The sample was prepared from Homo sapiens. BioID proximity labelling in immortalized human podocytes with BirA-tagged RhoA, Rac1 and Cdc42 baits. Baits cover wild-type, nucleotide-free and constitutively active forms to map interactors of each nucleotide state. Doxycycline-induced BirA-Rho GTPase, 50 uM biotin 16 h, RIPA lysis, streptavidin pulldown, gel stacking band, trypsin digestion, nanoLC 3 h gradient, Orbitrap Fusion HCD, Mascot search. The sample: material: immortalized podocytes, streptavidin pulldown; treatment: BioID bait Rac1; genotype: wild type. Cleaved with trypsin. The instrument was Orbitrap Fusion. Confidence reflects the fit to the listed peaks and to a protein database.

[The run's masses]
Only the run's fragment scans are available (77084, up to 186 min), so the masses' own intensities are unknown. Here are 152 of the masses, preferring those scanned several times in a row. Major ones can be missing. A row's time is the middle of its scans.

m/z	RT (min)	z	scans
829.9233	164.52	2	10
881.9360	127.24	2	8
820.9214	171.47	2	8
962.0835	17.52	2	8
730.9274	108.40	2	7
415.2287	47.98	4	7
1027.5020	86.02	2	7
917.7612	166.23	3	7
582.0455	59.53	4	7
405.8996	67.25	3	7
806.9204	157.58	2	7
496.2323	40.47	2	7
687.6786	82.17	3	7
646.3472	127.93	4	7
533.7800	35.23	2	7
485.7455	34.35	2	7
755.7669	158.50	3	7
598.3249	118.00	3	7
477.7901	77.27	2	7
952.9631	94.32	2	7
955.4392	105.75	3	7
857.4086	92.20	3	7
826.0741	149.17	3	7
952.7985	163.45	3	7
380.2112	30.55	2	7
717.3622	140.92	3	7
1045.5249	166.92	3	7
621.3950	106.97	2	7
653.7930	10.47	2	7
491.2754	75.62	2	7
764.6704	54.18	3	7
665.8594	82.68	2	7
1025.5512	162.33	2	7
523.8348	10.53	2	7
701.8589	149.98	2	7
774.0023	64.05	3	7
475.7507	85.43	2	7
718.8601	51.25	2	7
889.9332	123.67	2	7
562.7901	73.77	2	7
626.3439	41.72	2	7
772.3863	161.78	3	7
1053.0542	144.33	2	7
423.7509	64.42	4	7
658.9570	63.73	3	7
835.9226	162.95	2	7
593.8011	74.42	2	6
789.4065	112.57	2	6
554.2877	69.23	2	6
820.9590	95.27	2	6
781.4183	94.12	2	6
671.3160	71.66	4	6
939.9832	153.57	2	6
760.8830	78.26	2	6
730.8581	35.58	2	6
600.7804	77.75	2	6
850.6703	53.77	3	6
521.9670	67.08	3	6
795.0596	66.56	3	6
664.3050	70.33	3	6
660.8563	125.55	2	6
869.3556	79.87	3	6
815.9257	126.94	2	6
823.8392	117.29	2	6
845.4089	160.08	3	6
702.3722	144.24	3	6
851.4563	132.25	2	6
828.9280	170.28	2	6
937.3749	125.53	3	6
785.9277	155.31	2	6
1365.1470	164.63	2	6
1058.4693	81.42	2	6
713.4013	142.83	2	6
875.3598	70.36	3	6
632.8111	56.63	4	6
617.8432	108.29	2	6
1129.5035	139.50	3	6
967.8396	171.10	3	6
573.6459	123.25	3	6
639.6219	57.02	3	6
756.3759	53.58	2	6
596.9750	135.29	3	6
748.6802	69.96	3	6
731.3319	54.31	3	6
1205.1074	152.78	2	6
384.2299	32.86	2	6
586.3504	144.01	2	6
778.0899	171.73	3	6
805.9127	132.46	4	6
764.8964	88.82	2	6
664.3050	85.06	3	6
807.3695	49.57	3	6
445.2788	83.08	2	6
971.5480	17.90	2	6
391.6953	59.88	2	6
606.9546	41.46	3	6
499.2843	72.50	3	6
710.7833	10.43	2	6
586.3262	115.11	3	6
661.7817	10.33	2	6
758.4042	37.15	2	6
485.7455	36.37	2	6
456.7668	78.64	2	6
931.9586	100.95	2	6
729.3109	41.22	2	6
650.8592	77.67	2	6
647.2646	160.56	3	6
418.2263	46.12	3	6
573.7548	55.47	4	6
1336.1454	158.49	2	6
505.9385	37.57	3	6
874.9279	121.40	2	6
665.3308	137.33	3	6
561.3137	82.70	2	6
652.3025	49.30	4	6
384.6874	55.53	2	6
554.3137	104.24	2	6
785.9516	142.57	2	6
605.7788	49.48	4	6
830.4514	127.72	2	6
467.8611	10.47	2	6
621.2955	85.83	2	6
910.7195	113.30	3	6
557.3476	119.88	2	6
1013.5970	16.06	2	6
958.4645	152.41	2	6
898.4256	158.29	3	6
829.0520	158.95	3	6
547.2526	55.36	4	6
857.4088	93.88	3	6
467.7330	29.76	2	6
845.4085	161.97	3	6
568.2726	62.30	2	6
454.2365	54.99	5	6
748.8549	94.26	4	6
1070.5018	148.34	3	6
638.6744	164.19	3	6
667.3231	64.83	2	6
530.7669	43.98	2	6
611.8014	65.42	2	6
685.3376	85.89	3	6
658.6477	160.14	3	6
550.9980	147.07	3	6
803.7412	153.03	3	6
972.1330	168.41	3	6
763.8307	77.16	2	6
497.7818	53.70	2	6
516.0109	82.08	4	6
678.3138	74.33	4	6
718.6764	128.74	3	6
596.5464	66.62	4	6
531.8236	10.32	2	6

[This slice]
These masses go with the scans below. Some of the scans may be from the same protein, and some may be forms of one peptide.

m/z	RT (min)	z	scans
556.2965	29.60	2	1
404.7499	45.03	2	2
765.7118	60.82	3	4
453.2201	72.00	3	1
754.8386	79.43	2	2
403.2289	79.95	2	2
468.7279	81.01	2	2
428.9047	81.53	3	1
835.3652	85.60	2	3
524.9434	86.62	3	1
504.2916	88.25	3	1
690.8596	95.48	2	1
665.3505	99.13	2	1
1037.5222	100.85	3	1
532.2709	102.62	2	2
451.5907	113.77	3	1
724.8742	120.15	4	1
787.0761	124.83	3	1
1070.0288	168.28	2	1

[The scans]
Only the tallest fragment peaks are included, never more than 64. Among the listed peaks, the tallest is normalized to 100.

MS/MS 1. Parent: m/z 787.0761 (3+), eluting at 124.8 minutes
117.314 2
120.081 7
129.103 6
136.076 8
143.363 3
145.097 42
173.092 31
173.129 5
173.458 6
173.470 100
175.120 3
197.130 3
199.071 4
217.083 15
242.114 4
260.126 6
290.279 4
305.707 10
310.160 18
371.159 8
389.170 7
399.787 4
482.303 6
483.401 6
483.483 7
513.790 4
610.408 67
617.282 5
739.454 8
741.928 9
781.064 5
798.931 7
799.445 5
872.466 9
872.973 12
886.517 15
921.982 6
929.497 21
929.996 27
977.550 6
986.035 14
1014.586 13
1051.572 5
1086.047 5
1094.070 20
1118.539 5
Peaks accounted for:
ion	m/z
immonium F	120.081
y1-18	129.103
a2	145.097
b2	173.092
int(SE-18)	199.071
int(SE)	217.083
b3-18	242.114
b3	260.126
y5^2+	305.707
b4-18	371.159
b4	389.170
y5	610.408
int(FDK(+226.08))	617.282
y6	739.454
p-18^3+	781.064
y11^2+	798.931
y12^2+	872.466
y12^2+ iso1	872.973
y7	886.517
y13^2+	929.497
y13^2+ iso1	929.996
y14^2+	986.035
y8	1014.586
y16^2+	1094.070
Proposed peptide: TASEINFDK(+226.08)LQFEPPLRK (85%); none of these (15%)
From: Mitogen-activated protein kinase kinase kinase kinase 5 (MAP4K5, Q9Y4K4)

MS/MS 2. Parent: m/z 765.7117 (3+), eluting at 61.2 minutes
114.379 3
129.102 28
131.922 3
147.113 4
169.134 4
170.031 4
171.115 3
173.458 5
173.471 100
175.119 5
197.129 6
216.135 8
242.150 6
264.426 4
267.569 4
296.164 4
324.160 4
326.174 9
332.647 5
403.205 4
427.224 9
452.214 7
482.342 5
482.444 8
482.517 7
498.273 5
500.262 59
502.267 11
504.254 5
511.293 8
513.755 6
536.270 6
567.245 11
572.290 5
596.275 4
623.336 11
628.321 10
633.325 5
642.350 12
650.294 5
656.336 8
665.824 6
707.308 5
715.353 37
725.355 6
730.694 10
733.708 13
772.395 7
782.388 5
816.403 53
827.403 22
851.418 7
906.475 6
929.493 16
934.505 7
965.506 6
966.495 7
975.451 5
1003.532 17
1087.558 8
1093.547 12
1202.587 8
Peaks accounted for:
ion	m/z
int(PV-28)	169.134
y1	175.119
int(PV)	197.129
b2	216.135
b3-17	296.164
int(PPE)	324.160
int(PVE)	326.174
y3	403.205
int(PVET)	427.224
int(PPEQ)	452.214
y4	500.262
int(PPEQN(+0.98))	567.245
b11-17^2+	596.275
y5	628.321
b6	642.350
y12^2+	665.824
y6	715.353
b15-17^2+	782.388
y7	816.403
y15^2+	827.403
y8	929.493
b9	965.506
y10	1087.558
b10	1093.547
y11	1202.587
Proposed peptide: SKPVETPPEQN(+0.98)GTLTSQPNNR (99%)
From: Synaptosomal-associated protein 29 (SNAP29, O95721)

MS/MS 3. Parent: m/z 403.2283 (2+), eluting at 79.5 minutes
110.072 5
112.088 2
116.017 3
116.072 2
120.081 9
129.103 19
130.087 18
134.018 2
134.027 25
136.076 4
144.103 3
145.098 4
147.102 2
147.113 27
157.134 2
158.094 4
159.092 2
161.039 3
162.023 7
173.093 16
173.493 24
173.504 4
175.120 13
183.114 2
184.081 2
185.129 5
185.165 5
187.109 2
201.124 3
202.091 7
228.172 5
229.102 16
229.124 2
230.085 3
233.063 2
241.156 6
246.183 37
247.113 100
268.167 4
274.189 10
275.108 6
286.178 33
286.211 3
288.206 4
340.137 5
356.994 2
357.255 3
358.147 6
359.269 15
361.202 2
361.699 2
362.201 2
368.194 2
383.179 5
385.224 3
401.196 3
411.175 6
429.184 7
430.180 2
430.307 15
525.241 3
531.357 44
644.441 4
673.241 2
Peaks accounted for:
ion	m/z
y1-18	129.103
y1-17	130.087
a1	134.027
int(TA-28)	145.098
y1	147.113
int(AI-28)	157.134
int(TA)	173.093
int(AI)	185.129
y2-18	228.172
y2	246.183
a2	247.113
int(LTA-18)	268.167
b2	275.108
int(LTA)	286.178
b3-18	358.147
y3	359.269
b4-18	429.184
y4	430.307
y5	531.357
y6	644.441
Proposed peptide: C(+58.01)LTAIVK (99%)
From: Annexin A1 (ANXA1, P04083)

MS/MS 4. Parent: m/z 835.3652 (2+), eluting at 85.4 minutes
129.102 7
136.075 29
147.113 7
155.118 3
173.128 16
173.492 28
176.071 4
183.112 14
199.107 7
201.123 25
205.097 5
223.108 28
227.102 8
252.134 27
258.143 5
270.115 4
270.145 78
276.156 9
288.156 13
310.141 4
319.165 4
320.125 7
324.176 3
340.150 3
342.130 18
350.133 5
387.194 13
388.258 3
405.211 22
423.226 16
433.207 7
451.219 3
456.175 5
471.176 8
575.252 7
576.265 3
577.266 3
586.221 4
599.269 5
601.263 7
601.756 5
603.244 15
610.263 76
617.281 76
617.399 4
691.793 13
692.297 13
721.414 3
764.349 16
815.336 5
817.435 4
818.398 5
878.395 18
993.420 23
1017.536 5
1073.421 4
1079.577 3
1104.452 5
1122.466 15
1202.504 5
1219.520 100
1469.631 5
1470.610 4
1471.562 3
Peaks accounted for:
ion	m/z
y1-18	129.102
immonium Y	136.075
y1	147.113
a2	173.128
b2-18	183.112
int(PE-28)	199.107
b2	201.123
int(PE)	227.102
y2-18	258.143
b3-18	270.145
y2	276.156
b3	288.156
int(PED)	342.130
y3-18	387.194
a4	423.226
b4-18	433.207
b4	451.219
int(PEDN)	456.175
int(PDEE)	471.176
y5-18	599.269
y10-18^2+	601.263
y10-17^2+	601.756
int(PEDNF)	603.244
y10^2+	610.263
y5	617.281
y11^2+	691.793
y11^2+ iso1	692.297
y6	764.349
y7	878.395
y8	993.420
y9-18	1104.452
y9	1122.466
y10-17	1202.504
y10	1219.520
y12	1469.631
Proposed peptide: ISSYPEDNFPDEEK (99%)
From: Mitogen-activated protein kinase kinase kinase kinase 5 (MAP4K5, Q9Y4K4)

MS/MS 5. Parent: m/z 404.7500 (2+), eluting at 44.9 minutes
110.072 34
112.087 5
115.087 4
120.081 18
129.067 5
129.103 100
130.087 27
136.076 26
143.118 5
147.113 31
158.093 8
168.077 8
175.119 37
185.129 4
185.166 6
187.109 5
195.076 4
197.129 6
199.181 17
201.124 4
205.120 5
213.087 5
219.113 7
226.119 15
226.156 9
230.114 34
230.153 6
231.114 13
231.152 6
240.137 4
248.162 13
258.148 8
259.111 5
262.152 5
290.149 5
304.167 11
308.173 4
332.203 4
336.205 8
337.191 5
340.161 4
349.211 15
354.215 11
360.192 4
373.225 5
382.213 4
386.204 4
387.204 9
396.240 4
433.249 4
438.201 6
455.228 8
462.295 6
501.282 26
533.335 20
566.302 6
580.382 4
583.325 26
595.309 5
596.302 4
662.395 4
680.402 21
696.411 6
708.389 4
Peaks accounted for:
ion	m/z
immonium F	120.081
y1-18	129.103
y1-17	130.087
y1	147.113
y2-18	230.153
y2	248.162
y3	349.211
p-17^2+	396.240
int(FALT)	433.249
y4	462.295
y5	533.335
b6	662.395
y6	680.402
Proposed peptide: KFALTTK (99%)
From: Mitogen-activated protein kinase kinase kinase kinase 5 (MAP4K5, Q9Y4K4)

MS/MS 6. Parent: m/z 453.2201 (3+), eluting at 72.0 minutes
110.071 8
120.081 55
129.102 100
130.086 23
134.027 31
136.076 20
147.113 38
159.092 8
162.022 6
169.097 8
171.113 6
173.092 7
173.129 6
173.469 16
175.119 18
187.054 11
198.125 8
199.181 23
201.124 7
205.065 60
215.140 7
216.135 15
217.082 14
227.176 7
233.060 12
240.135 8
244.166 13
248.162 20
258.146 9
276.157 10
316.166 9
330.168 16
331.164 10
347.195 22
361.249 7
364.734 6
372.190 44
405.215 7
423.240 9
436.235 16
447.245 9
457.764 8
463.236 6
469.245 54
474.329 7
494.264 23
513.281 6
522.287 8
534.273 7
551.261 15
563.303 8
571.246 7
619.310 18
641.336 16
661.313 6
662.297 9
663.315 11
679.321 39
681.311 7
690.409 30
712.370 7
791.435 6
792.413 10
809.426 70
Peaks accounted for:
ion	m/z
immonium F	120.081
y1-18	129.102
y1-17	130.086
a1	134.027
y1	147.113
a2	205.065
b2	233.060
y2-18	258.146
y2	276.157
int(PAF)	316.166
y3-17	330.168
y3	347.195
y7^2+	405.215
int(PAFF)	463.236
y4	494.264
int(PAFFA)	534.273
y10^2+	563.303
y5	641.336
int(PAFFAE)	663.315
y6	712.370
y7	809.426
Proposed peptide: C(+58.01)ATSKPAFFAEK (99%)
From: Annexin A1 (ANXA1, P04083)

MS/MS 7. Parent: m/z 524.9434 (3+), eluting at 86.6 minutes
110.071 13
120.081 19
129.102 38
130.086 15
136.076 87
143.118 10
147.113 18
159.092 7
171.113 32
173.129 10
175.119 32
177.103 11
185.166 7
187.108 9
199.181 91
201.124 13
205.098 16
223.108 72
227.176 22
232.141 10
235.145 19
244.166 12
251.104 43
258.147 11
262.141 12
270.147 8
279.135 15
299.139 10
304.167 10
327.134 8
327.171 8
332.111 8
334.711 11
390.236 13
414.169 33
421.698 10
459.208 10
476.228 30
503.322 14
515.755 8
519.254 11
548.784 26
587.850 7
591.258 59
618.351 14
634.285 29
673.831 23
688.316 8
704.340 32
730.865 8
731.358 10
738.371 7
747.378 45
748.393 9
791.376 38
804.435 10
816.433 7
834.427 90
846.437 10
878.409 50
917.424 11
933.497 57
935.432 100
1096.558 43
Peaks accounted for:
ion	m/z
y1-18	129.102
y1-17	130.086
immonium Y	136.076
y1	147.113
y3-17^2+	187.108
a2	199.181
b2	227.176
y2	262.141
int(SED)	332.111
y3	390.236
int(SYY)	414.169
y4	503.322
y9^2+	548.784
y5	618.351
y11^2+	673.831
y7	834.427
y8	933.497
y9	1096.558
Proposed peptide: IISYYVSEDLKDK (99%)
From: Switch-associated protein 70 (SWAP70, Q9UH65)

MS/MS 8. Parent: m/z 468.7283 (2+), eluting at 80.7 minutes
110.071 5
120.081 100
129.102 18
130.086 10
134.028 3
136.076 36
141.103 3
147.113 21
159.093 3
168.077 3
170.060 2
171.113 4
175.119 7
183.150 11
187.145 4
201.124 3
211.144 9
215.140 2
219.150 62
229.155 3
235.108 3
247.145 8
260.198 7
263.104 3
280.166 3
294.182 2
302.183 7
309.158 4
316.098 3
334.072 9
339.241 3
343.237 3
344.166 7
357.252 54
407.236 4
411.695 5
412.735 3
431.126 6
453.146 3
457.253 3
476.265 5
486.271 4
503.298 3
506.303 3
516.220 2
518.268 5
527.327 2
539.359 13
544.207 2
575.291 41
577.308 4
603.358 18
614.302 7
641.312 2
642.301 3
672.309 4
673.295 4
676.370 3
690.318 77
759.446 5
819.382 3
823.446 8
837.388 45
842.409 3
Peaks accounted for:
ion	m/z
immonium F	120.081
y1-18	129.102
y1-17	130.086
y1	147.113
int(PL-28)	183.150
int(PL)	211.144
a2	219.150
int(FD-28)	235.108
b2	247.145
y2	260.198
int(FD)	263.104
int(GC(+58.01)P)	316.098
int(DGC(+58.01))	334.072
y3-18	339.241
b3-18	344.166
y3	357.252
int(DGC(+58.01)P)	431.126
y4	518.268
y5	575.291
y6-18	672.309
y6-17	673.295
y6	690.318
y7-18	819.382
y7	837.388
Proposed peptide: VFDGC(+58.01)PLK (99%)
From: Mitogen-activated protein kinase kinase kinase kinase 5 (MAP4K5, Q9Y4K4)

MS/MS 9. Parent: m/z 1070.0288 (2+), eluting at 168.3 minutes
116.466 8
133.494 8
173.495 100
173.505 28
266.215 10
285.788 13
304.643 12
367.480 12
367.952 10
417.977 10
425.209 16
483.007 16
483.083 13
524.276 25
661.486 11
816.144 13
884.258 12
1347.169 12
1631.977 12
Peaks accounted for:
ion	m/z
y3	425.209
y4	524.276
Proposed peptide: KSSGFAFDPSVNYSKVYSR (60%); none of these (40%)
From: E3 ubiquitin-protein ligase TRIM22 (TRIM22, Q8IYM9), if the peptide is right

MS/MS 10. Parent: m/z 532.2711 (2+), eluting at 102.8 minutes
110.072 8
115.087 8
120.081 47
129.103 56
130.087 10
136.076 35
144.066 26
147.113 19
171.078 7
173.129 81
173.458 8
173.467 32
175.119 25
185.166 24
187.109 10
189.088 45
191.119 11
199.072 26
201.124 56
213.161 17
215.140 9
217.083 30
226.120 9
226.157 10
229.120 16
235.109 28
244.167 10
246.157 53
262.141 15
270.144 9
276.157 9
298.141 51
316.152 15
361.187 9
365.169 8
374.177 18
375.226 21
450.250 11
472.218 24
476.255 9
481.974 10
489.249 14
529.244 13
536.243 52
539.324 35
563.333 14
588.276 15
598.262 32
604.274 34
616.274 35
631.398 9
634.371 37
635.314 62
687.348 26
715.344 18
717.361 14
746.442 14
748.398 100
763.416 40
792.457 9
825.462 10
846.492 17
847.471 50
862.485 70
Peaks accounted for:
ion	m/z
y1-18	129.103
y1-17	130.087
y1	147.113
a2	189.088
b2-18	199.072
b2	217.083
y2	262.141
b3-18	298.141
b3	316.152
int(LVC(+58.01))	374.177
y3	375.226
y4	536.243
y5	635.314
y6	748.398
y7	847.471
Proposed peptide: DTVLVC(+58.01)LDK (99%)
From: Mitogen-activated protein kinase kinase kinase kinase 5 (MAP4K5, Q9Y4K4)

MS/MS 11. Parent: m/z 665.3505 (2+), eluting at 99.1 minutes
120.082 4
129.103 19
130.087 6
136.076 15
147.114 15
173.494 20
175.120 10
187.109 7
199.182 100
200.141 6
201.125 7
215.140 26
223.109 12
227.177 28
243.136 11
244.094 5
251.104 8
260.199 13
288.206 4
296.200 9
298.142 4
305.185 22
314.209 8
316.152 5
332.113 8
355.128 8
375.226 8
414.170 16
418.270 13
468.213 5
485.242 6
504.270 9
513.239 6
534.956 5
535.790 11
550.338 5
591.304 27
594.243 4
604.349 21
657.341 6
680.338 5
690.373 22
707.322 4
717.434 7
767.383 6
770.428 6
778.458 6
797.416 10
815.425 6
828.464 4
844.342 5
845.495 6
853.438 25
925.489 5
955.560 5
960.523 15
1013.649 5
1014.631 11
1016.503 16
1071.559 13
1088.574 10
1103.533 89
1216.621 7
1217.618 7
Relative to scan 7, the neutral mass is about 243.12 Da lighter. Recurring here: scan 7's b2 and y1. Shifted by that mass: that scan's y4 to 260.199 (y2 here), y5 to 375.226 (y3 here), y7 to 591.304 (y5 here), y8 to 690.373 (y6 here), y9 to 853.438 (y7 here).
Peaks accounted for:
ion	m/z
y1-18	129.103
y1-17	130.087
immonium Y	136.076
y1	147.114
int(VS)	187.109
a2	199.182
int(IS)	201.125
int(SY-28)	223.109
b2	227.177
int(SY)	251.104
y2	260.199
b3-18	296.200
int(VSE-18)	298.142
b3	314.209
int(VSE)	316.152
int(SED)	332.113
y3	375.226
int(SYY)	414.170
y4	504.270
int(SYYV)	513.239
y5	591.304
y6	690.373
y7	853.438
y8	1016.503
y9	1103.533
y10	1216.621
y10 iso1	1217.618
Proposed peptide: IISYYVSEDLK (99%)
From: Switch-associated protein 70 (SWAP70, Q9UH65)

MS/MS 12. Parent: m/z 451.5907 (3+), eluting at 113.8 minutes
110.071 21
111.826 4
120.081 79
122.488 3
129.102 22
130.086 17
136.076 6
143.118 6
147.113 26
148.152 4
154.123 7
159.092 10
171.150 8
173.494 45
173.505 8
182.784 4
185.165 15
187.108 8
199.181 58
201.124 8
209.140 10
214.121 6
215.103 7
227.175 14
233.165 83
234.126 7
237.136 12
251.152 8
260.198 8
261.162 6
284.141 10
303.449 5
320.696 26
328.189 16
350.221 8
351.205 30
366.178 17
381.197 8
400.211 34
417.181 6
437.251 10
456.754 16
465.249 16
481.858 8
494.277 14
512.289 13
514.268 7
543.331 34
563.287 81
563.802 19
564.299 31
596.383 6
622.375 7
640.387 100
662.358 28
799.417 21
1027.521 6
Peaks accounted for:
ion	m/z
immonium H	110.071
immonium F	120.081
y1-18	129.102
y1-17	130.086
y1	147.113
int(VD-28)	187.108
a2	199.181
int(HV-28)	209.140
int(VD)	215.103
b2	227.175
int(HV)	237.136
int(IH)	251.152
int(LVD)	328.189
int(IHV)	350.221
y3	351.205
int(DIH)	366.178
y7^2+	400.211
int(PDGF)	417.181
y8^2+	456.754
int(VDIH)	465.249
y9^2+	514.268
y5	563.287
y10^2+	563.802
y6	662.358
y7	799.417
y9	1027.521
Proposed peptide: LLVDIHVPDGFK (99%)
From: Nik-related protein kinase (NRK, Q7Z2Y5)

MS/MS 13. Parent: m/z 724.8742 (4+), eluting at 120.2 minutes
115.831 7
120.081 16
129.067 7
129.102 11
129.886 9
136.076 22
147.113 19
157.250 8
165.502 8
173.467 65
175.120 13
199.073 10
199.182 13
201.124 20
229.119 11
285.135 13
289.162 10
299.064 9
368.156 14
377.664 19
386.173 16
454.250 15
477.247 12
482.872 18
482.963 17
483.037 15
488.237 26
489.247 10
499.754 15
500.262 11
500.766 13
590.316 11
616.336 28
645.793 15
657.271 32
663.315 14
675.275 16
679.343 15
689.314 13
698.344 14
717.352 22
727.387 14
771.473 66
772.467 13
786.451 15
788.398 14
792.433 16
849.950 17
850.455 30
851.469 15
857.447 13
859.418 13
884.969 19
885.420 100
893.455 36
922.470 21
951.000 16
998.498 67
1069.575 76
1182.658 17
Peaks accounted for:
ion	m/z
immonium F	120.081
y1-18	129.102
y1	147.113
int(IS)	201.124
b2	285.135
b7-18^2+	377.664
int(PWAV)	454.250
y4	488.237
b9^2+	499.754
y5	616.336
b6-18	657.271
b6	675.275
y13^2+	727.387
y7	786.451
y16^2+	849.950
y16^2+ iso1	850.455
b8	885.420
y17^2+	893.455
b9	998.498
y9	1069.575
y10	1182.658
Proposed peptide: FHDTSSPLLISGTSAAELPWAVKPEDK (99%)
From: Epidermal growth factor receptor substrate 15 (EPS15, P42566)

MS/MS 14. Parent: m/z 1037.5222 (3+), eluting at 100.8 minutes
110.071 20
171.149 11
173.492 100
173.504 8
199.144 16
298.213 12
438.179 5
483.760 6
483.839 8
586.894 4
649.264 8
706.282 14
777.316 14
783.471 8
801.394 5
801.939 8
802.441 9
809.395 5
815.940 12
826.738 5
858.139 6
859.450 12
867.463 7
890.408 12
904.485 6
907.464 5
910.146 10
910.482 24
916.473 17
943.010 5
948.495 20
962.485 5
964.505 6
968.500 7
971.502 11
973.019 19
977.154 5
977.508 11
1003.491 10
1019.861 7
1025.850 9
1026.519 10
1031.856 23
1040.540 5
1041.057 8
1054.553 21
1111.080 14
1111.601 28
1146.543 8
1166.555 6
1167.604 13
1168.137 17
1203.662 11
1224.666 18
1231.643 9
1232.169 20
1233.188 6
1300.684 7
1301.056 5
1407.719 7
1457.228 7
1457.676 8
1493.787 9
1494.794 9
Peaks accounted for:
ion	m/z
immonium H	110.071
a2	171.149
b2	199.144
b3	298.213
int(GHEN)	438.179
y5	649.264
y6	706.282
y7	777.316
b7	783.471
y14^2+	809.395
b15^2+	815.940
b16^2+	859.450
y8	890.408
b17-18^2+	907.464
b17^2+	916.473
b18-17^2+	964.505
b18^2+	973.019
y9	1003.491
p-17^3+	1031.856
b19^2+	1054.553
b20^2+	1111.080
y10	1166.555
b21^2+	1167.604
b11	1224.666
b23^2+	1231.643
b14	1493.787
b14 iso1	1494.794
Proposed peptide: VVVLESRPTENPTAHSNLYILAGHENSY (99%)
From: Mitogen-activated protein kinase kinase kinase kinase 5 (MAP4K5, Q9Y4K4)

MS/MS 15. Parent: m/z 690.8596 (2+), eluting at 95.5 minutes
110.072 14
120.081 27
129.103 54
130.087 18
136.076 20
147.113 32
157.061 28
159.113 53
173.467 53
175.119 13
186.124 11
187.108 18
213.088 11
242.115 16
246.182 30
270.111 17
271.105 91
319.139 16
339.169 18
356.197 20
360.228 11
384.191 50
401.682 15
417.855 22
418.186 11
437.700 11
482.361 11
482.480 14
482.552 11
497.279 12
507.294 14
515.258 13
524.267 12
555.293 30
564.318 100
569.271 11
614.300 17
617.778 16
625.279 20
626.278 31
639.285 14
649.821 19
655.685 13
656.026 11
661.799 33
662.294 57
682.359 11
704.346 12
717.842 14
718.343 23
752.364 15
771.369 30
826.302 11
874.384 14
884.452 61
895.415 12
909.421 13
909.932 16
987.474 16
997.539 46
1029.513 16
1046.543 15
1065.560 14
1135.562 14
Peaks accounted for:
ion	m/z
immonium H	110.072
y1-18	129.103
y1-17	130.087
y1	147.113
b2	157.061
y2	246.182
b3	271.105
a4	356.197
b4	384.191
b5	497.279
y5	555.293
y7	771.369
y8	884.452
y9	997.539
Proposed peptide: (+27.99)-GANILLTDHGDVK (85%); none of these (15%)
From: Mitogen-activated protein kinase kinase kinase kinase 5 (MAP4K5, Q9Y4K4)

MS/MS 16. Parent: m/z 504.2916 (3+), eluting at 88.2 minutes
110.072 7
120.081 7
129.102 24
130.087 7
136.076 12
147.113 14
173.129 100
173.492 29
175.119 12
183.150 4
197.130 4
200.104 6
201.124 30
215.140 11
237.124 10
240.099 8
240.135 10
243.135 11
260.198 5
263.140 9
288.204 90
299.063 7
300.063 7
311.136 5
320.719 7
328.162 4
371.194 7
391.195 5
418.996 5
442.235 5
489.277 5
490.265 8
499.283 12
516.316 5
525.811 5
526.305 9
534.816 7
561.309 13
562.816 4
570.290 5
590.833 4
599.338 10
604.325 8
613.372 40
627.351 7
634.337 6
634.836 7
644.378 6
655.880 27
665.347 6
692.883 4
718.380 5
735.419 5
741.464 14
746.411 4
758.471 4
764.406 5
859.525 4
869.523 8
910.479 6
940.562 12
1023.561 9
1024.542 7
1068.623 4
Peaks accounted for:
ion	m/z
a2	173.129
y1	175.119
int(QA)	200.104
b2	201.124
int(LE-28)	215.140
int(LE)	243.135
y2	288.204
int(QAQ)	328.162
int(LEQ)	371.194
int(LEQA)	442.235
b9-18^2+	489.277
y4-17	499.283
y4	516.316
y9-18^2+	525.811
y9-17^2+	526.305
y9^2+	534.816
y10^2+	599.338
y5	613.372
y11^2+	655.880
y6	741.464
y7	869.523
y8	940.562
y9	1068.623
Proposed peptide: SLLEQAQKPIDIR (99%)
From: Nik-related protein kinase (NRK, Q7Z2Y5)

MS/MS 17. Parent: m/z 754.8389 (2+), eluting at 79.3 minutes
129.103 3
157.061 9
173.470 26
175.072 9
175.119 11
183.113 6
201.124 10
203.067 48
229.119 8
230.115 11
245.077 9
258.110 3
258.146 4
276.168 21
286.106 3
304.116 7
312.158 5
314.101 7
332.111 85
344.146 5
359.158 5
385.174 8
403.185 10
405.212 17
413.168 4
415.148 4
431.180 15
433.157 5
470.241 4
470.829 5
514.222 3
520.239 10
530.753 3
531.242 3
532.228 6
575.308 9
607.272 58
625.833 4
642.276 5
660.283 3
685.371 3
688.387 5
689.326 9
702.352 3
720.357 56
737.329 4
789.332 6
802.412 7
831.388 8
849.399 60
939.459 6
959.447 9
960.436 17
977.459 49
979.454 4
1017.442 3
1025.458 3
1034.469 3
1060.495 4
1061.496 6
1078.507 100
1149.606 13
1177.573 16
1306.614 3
Peaks accounted for:
ion	m/z
a2	175.072
y1	175.119
int(VT-18)	183.113
int(VT)	201.124
b2	203.067
int(EV)	229.119
int(TQ)	230.115
int(DE)	245.077
int(QE)	258.110
y2	276.168
a3	304.116
b3-18	314.101
b3	332.111
int(DEV)	344.146
int(TQE)	359.158
a4	403.185
y3	405.212
b4-18	413.168
b4	431.180
int(SDET)	433.157
b5-18	514.222
y4	520.239
y9-18^2+	530.753
y9-17^2+	531.242
b5	532.228
y5	607.272
b6-18	642.276
b6	660.283
y6-18	702.352
y6	720.357
b7	789.332
y7-18	831.388
y7	849.399
y8-18	959.447
y8-17	960.436
y8	977.459
y9-18	1060.495
y9	1078.507
y10	1177.573
y11	1306.614
Proposed peptide: SDEVTQEISDETR (99%)
From: Mitogen-activated protein kinase kinase kinase kinase 5 (MAP4K5, Q9Y4K4)

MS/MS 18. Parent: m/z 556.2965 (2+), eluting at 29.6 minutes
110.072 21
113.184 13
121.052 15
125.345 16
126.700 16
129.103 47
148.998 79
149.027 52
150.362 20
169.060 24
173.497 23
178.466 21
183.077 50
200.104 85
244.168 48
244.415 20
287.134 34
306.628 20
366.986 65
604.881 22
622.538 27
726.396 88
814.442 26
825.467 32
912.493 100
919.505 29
Peaks accounted for:
ion	m/z
immonium H	110.072
y1-18	129.103
b2-17	183.077
b2	200.104
b3	287.134
y6	726.396
y7	825.467
y8	912.493
Proposed peptide: AQSVSQINHK (90%)
From: Golgi-associated PDZ and coiled-coil motif-containing protein (GOPC, Q9HD26)

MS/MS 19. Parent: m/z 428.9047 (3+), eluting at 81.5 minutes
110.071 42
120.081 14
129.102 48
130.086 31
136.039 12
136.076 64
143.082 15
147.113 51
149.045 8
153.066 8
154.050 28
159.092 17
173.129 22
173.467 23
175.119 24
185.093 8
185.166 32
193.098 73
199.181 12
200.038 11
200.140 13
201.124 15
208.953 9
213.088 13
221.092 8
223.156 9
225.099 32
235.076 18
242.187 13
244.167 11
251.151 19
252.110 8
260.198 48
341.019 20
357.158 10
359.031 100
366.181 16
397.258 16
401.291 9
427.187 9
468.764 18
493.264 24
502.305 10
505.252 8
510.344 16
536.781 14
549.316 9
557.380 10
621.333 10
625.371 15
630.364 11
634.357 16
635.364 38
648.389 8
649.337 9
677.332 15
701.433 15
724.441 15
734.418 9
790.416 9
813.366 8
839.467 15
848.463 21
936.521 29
Peaks accounted for:
ion	m/z
immonium H	110.071
y1-18	129.102
y1-17	130.086
y1	147.113
a2	185.166
y2-18	242.187
y2	260.198
y8^2+	493.264
y9^2+	536.781
y5	621.333
y6	734.418
y7	848.463
Proposed peptide: VLSHNLC(+58.01)TVLK (99%)
From: Switch-associated protein 70 (SWAP70, Q9UH65)

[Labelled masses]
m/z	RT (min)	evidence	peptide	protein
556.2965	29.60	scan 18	AQSVSQINHK	GOPC
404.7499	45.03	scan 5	KFALTTK	MAP4K5
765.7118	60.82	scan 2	SKPVETPPEQN(+0.98)GTLTSQPNNR	SNAP29
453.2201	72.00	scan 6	C(+58.01)ATSKPAFFAEK	ANXA1
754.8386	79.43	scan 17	SDEVTQEISDETR	MAP4K5
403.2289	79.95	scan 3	C(+58.01)LTAIVK	ANXA1
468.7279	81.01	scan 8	VFDGC(+58.01)PLK	MAP4K5
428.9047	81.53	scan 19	VLSHNLC(+58.01)TVLK	SWAP70
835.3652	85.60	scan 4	ISSYPEDNFPDEEK	MAP4K5
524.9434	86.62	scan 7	IISYYVSEDLKDK	SWAP70
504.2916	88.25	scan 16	SLLEQAQKPIDIR	NRK
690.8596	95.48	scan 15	(+27.99)-GANILLTDHGDVK	MAP4K5
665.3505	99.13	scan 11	IISYYVSEDLK	SWAP70
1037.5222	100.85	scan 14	VVVLESRPTENPTAHSNLYILAGHENSY	MAP4K5
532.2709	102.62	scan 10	DTVLVC(+58.01)LDK	MAP4K5
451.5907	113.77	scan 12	LLVDIHVPDGFK	NRK
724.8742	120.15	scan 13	FHDTSSPLLISGTSAAELPWAVKPEDK	EPS15
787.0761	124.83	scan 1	TASEINFDK(+226.08)LQFEPPLRK	MAP4K5
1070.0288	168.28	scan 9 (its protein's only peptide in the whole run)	KSSGFAFDPSVNYSKVYSR (uncertain)	TRIM22, if the peptide is right (rests on one peptide)

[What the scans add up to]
- Scans 1, 4, 5, 8, 10, 14, 15 and 17: 8 peptides of Mitogen-activated protein kinase kinase kinase kinase 5 (MAP4K5, Q9Y4K4). These scans cover residues 143-155, 333-350, 398-411, 501-508, 609-615, 737-745, 797-809 and 819-846 of its 846 residues.
- Scans 3 and 6: 2 peptides of Annexin A1 (ANXA1, P04083). These scans cover residues 263-281 of its 346 residues.
- Scans 7, 11 and 19: 3 peptides of Switch-associated protein 70 (SWAP70, Q9UH65). These scans cover residues 34-44 and 238-250 of its 585 residues.
- Scans 12 and 16: 2 peptides of Nik-related protein kinase (NRK, Q7Z2Y5). These scans cover residues 811-823 and 865-876 of its 1582 residues.